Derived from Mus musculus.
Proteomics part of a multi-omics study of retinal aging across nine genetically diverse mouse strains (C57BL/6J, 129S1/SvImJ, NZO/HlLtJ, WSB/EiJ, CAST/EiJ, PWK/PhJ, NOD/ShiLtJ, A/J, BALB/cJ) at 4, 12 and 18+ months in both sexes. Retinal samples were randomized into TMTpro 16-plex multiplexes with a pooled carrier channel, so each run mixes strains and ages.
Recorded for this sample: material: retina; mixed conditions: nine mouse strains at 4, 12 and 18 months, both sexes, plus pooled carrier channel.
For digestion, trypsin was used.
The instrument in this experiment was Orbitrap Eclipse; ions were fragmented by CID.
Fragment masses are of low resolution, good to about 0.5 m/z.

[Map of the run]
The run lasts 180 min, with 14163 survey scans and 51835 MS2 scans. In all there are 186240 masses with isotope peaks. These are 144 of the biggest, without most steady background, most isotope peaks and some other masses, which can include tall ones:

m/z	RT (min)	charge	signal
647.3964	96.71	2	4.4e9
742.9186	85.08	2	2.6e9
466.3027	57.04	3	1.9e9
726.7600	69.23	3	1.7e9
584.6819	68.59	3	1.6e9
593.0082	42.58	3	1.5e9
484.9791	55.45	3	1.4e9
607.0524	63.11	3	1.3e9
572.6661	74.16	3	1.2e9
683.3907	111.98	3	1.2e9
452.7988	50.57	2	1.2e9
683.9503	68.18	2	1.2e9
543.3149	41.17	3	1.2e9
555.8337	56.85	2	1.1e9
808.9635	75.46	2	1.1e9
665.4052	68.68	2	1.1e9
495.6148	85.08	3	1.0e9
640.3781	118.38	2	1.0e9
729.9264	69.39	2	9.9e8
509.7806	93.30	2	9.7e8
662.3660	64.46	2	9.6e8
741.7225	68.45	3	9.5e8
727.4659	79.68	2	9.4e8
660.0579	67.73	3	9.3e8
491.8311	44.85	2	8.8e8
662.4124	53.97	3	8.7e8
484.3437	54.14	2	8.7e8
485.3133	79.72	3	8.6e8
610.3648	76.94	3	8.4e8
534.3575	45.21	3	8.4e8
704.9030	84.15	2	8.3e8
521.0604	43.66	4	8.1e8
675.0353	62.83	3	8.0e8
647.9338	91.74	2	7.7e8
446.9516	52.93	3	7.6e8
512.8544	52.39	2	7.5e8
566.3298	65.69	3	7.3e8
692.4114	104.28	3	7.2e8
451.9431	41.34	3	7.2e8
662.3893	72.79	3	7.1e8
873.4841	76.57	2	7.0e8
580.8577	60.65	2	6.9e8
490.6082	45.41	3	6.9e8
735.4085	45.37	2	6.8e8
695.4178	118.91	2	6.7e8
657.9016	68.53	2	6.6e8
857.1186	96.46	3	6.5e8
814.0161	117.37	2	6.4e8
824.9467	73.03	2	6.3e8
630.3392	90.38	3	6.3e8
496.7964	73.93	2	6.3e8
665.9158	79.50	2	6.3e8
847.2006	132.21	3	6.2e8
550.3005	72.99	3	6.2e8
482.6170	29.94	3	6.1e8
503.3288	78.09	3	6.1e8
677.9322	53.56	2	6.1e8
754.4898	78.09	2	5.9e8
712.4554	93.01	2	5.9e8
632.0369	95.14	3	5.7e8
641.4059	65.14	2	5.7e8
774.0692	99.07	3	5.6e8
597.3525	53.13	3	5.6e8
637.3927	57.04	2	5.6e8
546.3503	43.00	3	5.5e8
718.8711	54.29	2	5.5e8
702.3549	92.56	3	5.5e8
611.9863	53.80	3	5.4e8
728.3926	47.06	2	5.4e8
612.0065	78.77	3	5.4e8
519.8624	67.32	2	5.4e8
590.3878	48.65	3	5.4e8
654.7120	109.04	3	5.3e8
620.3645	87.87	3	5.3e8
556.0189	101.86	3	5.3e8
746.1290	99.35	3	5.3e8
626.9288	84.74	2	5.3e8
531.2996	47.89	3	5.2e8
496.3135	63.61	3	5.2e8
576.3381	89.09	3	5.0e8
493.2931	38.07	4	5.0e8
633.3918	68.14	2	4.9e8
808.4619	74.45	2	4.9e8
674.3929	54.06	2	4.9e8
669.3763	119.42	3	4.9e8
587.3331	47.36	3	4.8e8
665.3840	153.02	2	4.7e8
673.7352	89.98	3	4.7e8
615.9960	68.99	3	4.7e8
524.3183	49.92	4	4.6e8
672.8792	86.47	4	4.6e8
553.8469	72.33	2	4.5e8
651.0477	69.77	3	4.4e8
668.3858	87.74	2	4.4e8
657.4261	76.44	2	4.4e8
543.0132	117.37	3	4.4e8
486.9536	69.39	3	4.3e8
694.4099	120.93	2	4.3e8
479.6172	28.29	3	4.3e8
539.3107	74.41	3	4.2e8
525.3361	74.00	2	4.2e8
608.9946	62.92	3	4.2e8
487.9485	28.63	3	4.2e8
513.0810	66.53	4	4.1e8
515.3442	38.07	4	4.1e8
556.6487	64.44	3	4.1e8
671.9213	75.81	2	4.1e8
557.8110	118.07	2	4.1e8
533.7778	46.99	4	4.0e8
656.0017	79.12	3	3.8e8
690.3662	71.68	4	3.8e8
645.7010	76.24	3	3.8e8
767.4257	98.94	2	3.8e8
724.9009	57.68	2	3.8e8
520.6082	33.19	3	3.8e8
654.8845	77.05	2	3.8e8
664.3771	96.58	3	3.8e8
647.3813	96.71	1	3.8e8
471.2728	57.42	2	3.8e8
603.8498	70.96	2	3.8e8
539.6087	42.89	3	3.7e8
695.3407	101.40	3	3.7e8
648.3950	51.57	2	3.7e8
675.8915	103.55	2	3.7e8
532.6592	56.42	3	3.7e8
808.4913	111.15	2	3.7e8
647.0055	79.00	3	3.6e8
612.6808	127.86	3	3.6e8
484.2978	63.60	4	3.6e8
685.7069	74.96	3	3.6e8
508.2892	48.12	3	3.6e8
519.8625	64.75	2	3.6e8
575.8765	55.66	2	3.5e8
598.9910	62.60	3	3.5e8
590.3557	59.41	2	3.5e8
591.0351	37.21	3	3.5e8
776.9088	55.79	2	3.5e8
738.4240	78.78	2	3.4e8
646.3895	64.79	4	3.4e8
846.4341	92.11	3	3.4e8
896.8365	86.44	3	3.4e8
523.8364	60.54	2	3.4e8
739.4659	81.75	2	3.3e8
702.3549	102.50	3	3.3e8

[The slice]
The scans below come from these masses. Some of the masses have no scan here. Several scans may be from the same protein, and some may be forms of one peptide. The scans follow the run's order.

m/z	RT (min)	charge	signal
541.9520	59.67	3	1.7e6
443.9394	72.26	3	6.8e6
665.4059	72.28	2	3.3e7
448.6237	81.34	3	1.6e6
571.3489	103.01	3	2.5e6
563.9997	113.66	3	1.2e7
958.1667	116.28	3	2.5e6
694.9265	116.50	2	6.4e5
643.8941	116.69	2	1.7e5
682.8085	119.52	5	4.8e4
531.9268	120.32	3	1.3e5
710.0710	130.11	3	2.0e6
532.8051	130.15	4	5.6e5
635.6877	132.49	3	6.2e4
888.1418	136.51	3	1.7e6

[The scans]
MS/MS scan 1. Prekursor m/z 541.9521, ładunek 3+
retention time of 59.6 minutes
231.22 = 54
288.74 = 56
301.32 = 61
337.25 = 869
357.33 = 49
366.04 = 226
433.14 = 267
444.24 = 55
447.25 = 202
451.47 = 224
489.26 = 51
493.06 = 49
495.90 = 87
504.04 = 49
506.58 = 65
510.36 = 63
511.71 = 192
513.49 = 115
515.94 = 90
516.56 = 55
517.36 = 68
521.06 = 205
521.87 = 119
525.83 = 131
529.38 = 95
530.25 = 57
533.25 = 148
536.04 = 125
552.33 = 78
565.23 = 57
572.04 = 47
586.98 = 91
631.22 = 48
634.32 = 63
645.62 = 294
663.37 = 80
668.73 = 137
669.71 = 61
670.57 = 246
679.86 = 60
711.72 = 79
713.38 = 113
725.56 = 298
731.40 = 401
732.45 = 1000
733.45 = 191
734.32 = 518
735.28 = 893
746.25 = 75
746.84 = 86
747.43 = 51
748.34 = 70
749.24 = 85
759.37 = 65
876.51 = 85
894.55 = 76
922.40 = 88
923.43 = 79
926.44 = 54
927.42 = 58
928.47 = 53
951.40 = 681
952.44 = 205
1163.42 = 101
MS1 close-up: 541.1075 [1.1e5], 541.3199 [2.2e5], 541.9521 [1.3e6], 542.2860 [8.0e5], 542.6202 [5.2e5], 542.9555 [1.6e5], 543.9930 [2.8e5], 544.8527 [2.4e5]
Proposed sequence: [+304.2071]-RPDGYPIWC[+57.0215]R
Confidence: 99%
Protein: Telomeric repeat-binding factor 2-interacting protein 1 (Terf2ip, Q91VL8)
Fragment matches: b3++ = 337.25, y7 = 951.40, y5 = 731.40, b9++ = 725.56, b8++ = 645.62, a1 = 433.14, y5++ or b4++ = 366.04, y3 = 521.06, y7 13C = 952.44, b5++ = 447.25, p-H2O+++ = 536.04, b4-NH3 = 713.38, y9 = 1163.42, b6++ = 495.90, b7++ = 552.33, y6 = 894.55, y4 = 634.32, b1++ = 231.22, y3-NH3 = 504.04

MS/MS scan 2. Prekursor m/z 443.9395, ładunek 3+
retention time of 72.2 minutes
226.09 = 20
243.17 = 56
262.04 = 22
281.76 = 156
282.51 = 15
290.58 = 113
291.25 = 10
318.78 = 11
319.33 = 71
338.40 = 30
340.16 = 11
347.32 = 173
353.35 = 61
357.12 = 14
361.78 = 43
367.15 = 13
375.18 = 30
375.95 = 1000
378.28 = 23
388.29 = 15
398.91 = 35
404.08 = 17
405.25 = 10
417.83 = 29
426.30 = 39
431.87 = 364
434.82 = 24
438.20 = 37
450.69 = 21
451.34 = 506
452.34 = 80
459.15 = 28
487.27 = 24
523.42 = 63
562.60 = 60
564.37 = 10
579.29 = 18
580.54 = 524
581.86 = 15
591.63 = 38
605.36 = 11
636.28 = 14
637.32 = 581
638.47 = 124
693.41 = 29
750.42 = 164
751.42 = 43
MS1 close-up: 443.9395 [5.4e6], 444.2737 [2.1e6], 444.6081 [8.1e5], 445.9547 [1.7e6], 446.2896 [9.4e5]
Proposed sequence: [+304.2071]-AFGGEIK[+304.2071]
Confidence: 99%
Protein: Voltage-dependent calcium channel subunit alpha-2/delta-3 (Cacna2d3, Q9Z1L5)
Fragment matches: y4++ = 375.95, b4 = 637.32, b3 = 580.54, y1 = 451.34, y3++ = 347.32, y4 = 750.42, b4 13C = 638.47, b3++ = 290.58, y1 13C = 452.34, b4++ = 319.33, b2 = 523.42, y4 13C = 751.42, y3 = 693.41

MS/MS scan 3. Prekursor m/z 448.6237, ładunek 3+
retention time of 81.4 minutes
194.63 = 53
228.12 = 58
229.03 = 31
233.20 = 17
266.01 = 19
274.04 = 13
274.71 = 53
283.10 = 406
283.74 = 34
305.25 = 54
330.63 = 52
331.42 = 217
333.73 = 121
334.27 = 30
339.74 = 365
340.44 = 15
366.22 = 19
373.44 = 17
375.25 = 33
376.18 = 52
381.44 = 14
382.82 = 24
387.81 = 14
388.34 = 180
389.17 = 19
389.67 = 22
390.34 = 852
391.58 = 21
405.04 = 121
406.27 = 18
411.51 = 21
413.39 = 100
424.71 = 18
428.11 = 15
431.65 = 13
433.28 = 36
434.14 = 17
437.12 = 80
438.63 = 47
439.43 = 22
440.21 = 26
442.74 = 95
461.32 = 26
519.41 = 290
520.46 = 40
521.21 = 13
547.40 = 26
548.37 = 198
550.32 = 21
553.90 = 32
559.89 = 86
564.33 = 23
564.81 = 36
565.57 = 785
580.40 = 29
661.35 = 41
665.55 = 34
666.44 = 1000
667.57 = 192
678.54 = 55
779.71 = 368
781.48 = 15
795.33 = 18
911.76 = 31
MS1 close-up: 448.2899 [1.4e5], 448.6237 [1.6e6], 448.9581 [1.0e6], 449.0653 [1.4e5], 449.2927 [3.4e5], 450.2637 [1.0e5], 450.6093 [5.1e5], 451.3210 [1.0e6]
Proposed sequence: [+304.2071]-TIFGGIK[+304.2071]
Confidence: 40%
Next best: [+304.2071]-TLFGGLK[+304.2071], 40%
Leucine and isoleucine cannot be told apart here.
Protein: Lipase member H (Liph, Q8CIV3) (or a close relative), if the peptide is right
Fragment matches (first sequence): b3 = 666.44, y2++ = 283.10, y4++ = 339.74, b2 = 519.41, y4-NH3++ = 331.42, b3 13C = 667.57, b3++ = 333.73, y5++ = 413.39, p-H2O+++ = 442.74, y4 = 678.54, b2 13C = 520.46, y2-NH3 = 547.40, y2 = 564.33

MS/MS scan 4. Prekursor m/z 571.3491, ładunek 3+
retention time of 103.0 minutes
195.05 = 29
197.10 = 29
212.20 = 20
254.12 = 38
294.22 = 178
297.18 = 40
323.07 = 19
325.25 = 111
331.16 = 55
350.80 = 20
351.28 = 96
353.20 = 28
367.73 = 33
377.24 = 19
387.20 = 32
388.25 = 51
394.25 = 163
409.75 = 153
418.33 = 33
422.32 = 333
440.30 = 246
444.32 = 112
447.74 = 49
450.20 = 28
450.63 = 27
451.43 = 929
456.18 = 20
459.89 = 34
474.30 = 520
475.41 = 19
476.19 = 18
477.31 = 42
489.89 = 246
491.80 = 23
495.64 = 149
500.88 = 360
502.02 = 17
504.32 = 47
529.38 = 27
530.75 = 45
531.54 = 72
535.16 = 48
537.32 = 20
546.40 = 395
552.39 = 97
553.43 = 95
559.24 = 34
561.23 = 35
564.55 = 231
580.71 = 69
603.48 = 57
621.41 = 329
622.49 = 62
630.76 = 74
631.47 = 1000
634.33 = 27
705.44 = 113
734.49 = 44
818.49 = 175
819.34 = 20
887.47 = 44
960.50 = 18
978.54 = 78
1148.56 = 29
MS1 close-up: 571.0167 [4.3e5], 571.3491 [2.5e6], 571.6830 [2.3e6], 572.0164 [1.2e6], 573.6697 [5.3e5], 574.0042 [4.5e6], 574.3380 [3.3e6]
Proposed sequence: [+304.2071]-SELALC[+57.0215]LGLK[+304.2071]
Confidence: 99%
Protein: Secretagogin (Scgn, Q91WD9)
Fragment matches: b9++ = 631.47, y1 = 451.43, b7++ or y2-H2O = 546.40, y3 = 621.41, b6++ = 489.89, y2 = 564.55, b5 = 818.49, b5++ = 409.75, b4 = 705.44, b6 = 978.54, y3-H2O = 603.48, y5++ = 447.74, y4 = 734.49, y4++ = 367.73, b8 = 1148.56, b3 = 634.33, b5 13C = 819.34, b7-H2O++ = 537.32

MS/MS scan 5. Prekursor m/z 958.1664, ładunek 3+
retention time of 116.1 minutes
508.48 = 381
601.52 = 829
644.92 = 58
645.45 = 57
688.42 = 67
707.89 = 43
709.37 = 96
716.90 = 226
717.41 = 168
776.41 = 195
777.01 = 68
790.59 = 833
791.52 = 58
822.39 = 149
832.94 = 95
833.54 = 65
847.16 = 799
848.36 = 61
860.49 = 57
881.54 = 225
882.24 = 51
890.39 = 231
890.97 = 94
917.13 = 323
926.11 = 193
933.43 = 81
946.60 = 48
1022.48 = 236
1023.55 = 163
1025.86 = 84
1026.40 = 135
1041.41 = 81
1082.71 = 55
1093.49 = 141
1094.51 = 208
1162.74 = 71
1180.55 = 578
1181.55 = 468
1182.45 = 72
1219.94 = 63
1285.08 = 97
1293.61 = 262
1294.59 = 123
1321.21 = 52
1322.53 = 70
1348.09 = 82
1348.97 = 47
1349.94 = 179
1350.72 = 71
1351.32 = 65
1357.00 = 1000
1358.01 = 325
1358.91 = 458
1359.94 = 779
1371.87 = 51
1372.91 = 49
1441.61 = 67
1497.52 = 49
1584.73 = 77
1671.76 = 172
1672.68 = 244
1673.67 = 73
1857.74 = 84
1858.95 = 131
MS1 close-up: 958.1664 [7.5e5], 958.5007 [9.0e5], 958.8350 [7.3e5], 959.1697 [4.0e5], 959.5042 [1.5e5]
Proposed sequence: [+304.2071]-K[+304.2071]YDADSSGFISAAELC[+57.0215]NFLR
Confidence: 99%
Protein: Secretagogin (Scgn, Q91WD9)
Fragment matches: b9++ = 790.59, b5++ = 601.52, b10++ = 847.16, y10 = 1180.55, y10 13C = 1181.55, b3++ = 508.48, b12-H2O++ = 917.13, y11 = 1293.61, y8 = 1022.48, b11++ = 890.39, b8++ = 716.90, b11-H2O++ = 881.54, b12++ = 926.11, b19++ = 1349.94, y15 = 1671.76, y8 13C = 1023.55, y6 = 822.39, y9 = 1093.49, b14++ = 1026.40, y11 13C = 1294.59, y5 = 709.37, y17 = 1857.74, y7-H2O = 933.43, y14 = 1584.73, b16++ = 1162.74, b7++ = 688.42, b6++ = 644.92, b15++ = 1082.71

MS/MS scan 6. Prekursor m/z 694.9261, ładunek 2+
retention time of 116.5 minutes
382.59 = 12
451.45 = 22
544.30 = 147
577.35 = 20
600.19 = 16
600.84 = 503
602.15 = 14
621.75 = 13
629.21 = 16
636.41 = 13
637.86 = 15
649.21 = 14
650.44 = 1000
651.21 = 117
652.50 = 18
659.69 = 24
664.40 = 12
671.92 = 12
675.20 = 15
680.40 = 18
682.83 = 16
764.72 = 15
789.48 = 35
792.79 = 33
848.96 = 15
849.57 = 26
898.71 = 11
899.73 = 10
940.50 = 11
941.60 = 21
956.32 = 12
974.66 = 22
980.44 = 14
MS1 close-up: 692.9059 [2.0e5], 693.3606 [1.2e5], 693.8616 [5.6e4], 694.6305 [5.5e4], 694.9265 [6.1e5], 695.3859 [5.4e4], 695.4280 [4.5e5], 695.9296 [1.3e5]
Proposed sequence: [+304.2071]-NSALVGQLLVA
Confidence: 90%
Protein: D-ribitol-5-phosphate cytidylyltransferase (Crppa, Q5RJG7)
Fragment matches: y6 = 600.84, b5 = 789.48, b7 = 974.66, b3 = 577.35

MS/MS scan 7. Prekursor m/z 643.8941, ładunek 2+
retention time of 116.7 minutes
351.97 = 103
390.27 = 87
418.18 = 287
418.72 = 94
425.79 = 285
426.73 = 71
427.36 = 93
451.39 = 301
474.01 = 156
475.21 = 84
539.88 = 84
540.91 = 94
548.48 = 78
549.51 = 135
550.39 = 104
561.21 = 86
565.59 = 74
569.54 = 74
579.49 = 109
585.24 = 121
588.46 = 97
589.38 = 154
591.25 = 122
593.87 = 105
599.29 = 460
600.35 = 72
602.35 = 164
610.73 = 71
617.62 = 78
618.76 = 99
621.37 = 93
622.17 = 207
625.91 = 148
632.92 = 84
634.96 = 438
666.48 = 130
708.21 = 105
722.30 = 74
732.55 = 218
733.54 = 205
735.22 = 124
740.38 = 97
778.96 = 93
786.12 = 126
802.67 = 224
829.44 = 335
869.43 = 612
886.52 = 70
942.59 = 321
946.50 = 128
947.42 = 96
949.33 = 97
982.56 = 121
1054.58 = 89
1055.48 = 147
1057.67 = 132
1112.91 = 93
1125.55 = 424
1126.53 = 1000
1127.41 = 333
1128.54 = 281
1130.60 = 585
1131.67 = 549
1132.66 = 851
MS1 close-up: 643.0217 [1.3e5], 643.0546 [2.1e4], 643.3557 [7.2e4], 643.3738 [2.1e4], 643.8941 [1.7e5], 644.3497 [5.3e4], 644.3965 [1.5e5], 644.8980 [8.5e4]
Proposed sequence: [+304.2071]-IFTYLIGR
Confidence: 99%
Protein: Voltage-dependent calcium channel subunit alpha-2/delta-3 (Cacna2d3, Q9Z1L5)
Fragment matches: y7 = 869.43, p-H2O++ = 634.96, b4 = 829.44, b5 = 942.59, b1 = 418.18, b6 = 1055.48, b3 = 666.48, y5 = 621.37, a1 = 390.27, y6 = 722.30

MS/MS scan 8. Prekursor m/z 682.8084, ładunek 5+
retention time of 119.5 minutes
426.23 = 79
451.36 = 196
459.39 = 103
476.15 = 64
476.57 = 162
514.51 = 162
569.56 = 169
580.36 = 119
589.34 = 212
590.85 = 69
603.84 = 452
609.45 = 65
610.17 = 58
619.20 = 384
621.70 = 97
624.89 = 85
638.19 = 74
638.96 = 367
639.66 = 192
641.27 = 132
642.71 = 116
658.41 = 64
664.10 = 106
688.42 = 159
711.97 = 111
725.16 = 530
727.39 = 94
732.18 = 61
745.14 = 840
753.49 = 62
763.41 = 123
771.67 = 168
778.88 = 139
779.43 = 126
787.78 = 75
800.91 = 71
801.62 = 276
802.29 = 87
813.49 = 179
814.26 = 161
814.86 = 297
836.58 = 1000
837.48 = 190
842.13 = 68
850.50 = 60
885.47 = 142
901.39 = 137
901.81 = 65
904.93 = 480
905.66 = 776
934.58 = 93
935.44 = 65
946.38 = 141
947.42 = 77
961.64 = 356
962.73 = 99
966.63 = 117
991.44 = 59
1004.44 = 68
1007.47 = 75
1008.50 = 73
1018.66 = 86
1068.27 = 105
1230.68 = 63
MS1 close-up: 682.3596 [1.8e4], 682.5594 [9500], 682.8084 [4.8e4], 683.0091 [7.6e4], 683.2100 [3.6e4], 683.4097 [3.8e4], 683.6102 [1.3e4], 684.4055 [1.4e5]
Proposed sequence: [+304.2071]-LTK[+304.2071]PEVVIIHDAVRPFVEEDILLR
Confidence: 99%
Protein: D-ribitol-5-phosphate cytidylyltransferase (Crppa, Q5RJG7)
Fragment matches: y14++ = 836.58, b8++ or y19+++ = 745.14, y15++ = 904.93, y15+++ = 603.84, b6++ = 638.96, y16++ = 961.64, b9++ = 801.62, b5++ = 589.34, b3++ = 476.57, y4 = 514.51, b7++ = 688.42, y13++ = 778.88, b12+++ = 642.71, b3-NH3 = 934.58, b3-NH3 13C = 935.44, y10 = 1230.68

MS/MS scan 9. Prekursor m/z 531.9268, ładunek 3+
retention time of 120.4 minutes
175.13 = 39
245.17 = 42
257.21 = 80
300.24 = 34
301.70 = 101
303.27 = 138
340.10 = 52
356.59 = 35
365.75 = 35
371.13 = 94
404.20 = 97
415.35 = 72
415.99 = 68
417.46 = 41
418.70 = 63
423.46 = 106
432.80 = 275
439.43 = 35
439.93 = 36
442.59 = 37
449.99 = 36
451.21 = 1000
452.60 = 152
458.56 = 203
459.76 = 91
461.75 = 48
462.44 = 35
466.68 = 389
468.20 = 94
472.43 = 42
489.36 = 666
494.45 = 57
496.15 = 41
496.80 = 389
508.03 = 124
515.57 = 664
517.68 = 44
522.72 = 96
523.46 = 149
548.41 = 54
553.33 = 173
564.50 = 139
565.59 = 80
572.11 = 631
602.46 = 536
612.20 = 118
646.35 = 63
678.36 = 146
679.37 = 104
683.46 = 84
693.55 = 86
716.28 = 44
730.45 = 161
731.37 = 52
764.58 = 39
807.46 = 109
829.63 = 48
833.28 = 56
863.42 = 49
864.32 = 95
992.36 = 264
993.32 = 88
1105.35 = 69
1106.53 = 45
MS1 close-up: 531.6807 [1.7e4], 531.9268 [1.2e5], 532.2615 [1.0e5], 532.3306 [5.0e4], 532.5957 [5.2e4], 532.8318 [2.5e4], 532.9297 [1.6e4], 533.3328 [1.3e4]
Proposed sequence: LDAAC[+57.0215]FWQIWQR
Confidence: 99%
Protein: Secretagogin (Scgn, Q91WD9)
Fragment matches: y3 = 489.36, y4 = 602.46, b8++ = 496.80, b7++ = 432.80, b8 = 992.36, b9++ = 553.33, y5 = 730.45, b6 = 678.36, y2 = 303.27, y8++ = 612.20, y4++ = 301.70, b7 = 864.32, b4 = 371.13, b8 13C = 993.32, y10++ = 683.46, b10++ = 646.35, y5 13C = 731.37, y3++ = 245.17, y1 = 175.13, y5++ = 365.75, b3 = 300.24

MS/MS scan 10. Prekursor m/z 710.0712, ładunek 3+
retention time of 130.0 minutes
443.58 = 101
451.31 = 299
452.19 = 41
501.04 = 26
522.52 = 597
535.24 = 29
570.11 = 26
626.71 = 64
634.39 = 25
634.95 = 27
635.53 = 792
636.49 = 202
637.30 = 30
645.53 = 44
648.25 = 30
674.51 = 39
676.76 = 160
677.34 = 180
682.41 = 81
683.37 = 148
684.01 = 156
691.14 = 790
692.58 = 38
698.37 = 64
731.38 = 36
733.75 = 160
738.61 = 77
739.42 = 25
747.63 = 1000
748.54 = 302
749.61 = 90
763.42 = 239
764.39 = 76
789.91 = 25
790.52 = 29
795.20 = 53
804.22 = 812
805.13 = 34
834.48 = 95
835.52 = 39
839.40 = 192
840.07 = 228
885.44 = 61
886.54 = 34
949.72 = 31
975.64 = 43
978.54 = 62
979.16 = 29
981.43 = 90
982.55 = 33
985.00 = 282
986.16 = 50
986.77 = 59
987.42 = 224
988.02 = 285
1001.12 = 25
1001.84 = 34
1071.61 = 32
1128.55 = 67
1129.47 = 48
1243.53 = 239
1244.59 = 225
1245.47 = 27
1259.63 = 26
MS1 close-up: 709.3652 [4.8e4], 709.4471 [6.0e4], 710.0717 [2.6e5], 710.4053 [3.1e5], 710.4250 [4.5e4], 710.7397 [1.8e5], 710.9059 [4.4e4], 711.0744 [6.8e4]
Proposed sequence: [+304.2071]-TELDAFFDHLLAK[+304.2071]
Confidence: 99%
Protein: Secretagogin (Scgn, Q91WD9)
Fragment matches: b10++ = 747.63, b11++ = 804.22, y3 = 635.53, b9++ = 691.14, y2 = 522.52, y4 = 748.54, y1 = 451.31, b8 = 1243.53, b4 = 763.42, b8 13C = 1244.59, y3 13C = 636.49, b12++ = 839.40, y9++ = 683.37, y5++ = 443.58, b5 = 834.48, y4 13C = 749.61, b6 = 981.43, b4 13C = 764.39, b7 = 1128.55, b7 13C = 1129.47, y1 13C = 452.19, b5 13C = 835.52, b6 13C = 982.55, b2 = 535.24, y6++ = 501.04

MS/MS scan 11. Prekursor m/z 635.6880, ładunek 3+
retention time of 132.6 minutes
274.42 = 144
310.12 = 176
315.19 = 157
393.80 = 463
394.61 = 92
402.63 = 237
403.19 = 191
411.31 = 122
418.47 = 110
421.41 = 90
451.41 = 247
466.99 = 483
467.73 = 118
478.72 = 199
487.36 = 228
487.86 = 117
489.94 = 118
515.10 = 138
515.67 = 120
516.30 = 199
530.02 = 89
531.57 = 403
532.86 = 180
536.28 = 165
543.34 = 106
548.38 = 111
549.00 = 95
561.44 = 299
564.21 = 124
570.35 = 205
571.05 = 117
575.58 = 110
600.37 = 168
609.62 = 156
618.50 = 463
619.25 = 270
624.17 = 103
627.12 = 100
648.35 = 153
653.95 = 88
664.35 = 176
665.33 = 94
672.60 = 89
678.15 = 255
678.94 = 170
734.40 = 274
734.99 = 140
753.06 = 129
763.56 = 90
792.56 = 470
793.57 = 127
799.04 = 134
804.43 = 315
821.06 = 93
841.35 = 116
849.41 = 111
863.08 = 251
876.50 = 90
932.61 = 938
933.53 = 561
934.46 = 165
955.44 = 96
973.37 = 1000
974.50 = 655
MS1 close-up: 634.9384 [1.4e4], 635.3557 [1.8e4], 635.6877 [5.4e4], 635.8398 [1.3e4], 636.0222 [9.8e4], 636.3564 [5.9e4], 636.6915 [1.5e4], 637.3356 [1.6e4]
Proposed sequence: [+304.2071]-IISWQPPEVIQQY
Confidence: 99%
Protein: SEC14-like protein 2 (Sec14l2, Q99J08)
Fragment matches: y8 = 973.37, b5 = 932.61, y8 13C = 974.50, b5 13C = 933.53, b5++ = 466.99, b3 = 618.50, b2 = 531.57, b4 = 804.43, b10++ = 734.40, b9++ = 678.15, y2 = 310.12, b3-H2O = 600.37, b6++ = 515.67, y7 = 876.50

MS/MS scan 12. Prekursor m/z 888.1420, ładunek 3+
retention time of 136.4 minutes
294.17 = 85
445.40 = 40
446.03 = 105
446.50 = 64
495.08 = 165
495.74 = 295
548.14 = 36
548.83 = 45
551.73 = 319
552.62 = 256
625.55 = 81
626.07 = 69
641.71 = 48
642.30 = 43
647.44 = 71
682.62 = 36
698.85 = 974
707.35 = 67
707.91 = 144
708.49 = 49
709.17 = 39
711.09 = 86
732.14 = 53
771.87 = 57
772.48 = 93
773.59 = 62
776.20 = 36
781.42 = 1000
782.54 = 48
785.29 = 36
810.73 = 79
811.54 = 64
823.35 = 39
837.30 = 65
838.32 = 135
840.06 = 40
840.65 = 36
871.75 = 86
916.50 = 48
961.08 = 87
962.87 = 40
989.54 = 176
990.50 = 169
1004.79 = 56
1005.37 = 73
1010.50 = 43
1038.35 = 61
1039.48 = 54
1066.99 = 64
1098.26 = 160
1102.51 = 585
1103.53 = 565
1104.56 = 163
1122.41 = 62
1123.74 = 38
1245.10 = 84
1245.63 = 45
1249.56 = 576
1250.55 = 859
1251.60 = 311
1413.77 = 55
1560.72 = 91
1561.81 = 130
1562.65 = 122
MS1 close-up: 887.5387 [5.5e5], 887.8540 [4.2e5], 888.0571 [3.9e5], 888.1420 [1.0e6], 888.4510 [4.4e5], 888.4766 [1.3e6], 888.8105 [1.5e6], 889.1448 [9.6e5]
Proposed sequence: [+304.2071]-ENVQDVLPTLPNPDDYFLLR
Confidence: 90%
Protein: SEC14-like protein 2 (Sec14l2, Q99J08)
Fragment matches: b10-H2O++ = 698.85, b7 = 1102.51, y10 = 1249.56, b7++ = 551.73, b6 = 989.54, y13 = 1560.72, b19++ = 1245.10, y10++ = 625.55, b3 = 647.44, b10++ = 707.35, y14++ = 837.30, y8 = 1038.35, y13-H2O++ = 771.87, b10 = 1413.77

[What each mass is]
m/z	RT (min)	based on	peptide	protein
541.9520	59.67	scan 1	[+304.2071]-RPDGYPIWC[+57.0215]R	Terf2ip
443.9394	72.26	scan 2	[+304.2071]-AFGGEIK[+304.2071]	Cacna2d3
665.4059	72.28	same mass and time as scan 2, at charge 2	[+304.2071]-AFGGEIK[+304.2071]	Cacna2d3
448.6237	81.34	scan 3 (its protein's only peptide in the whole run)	[+304.2071]-TIFGGIK[+304.2071] (only a guess)	Liph (or a close relative), if the peptide is right (rests on one peptide)
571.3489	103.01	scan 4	[+304.2071]-SELALC[+57.0215]LGLK[+304.2071]	Scgn
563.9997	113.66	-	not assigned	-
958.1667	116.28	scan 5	[+304.2071]-K[+304.2071]YDADSSGFISAAELC[+57.0215]NFLR	Scgn
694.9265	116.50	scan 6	[+304.2071]-NSALVGQLLVA	Crppa
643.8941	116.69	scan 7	[+304.2071]-IFTYLIGR	Cacna2d3
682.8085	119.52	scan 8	[+304.2071]-LTK[+304.2071]PEVVIIHDAVRPFVEEDILLR	Crppa
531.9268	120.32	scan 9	LDAAC[+57.0215]FWQIWQR	Scgn
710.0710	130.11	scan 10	[+304.2071]-TELDAFFDHLLAK[+304.2071]	Scgn
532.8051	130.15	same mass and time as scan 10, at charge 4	[+304.2071]-TELDAFFDHLLAK[+304.2071]	Scgn
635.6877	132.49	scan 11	[+304.2071]-IISWQPPEVIQQY	Sec14l2
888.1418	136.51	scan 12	[+304.2071]-ENVQDVLPTLPNPDDYFLLR	Sec14l2

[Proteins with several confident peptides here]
- Scans 2 and 7: 2 peptides of Voltage-dependent calcium channel subunit alpha-2/delta-3 (Cacna2d3, Q9Z1L5). These scans cover residues 48-54 and 392-399 of its 1091 residues.
- Scans 4, 5, 9 and 10: 4 peptides of Secretagogin (Scgn, Q91WD9). These scans cover residues 12-23, 35-47, 116-135 and 264-273 of its 276 residues.
- Scans 6 and 8: 2 peptides of D-ribitol-5-phosphate cytidylyltransferase (Crppa, Q5RJG7). These scans cover residues 144-167 and 437-447 of its 447 residues.
- Scans 11 and 12: 2 peptides of SEC14-like protein 2 (Sec14l2, Q99J08). These scans cover residues 21-40 and 71-83 of its 403 residues.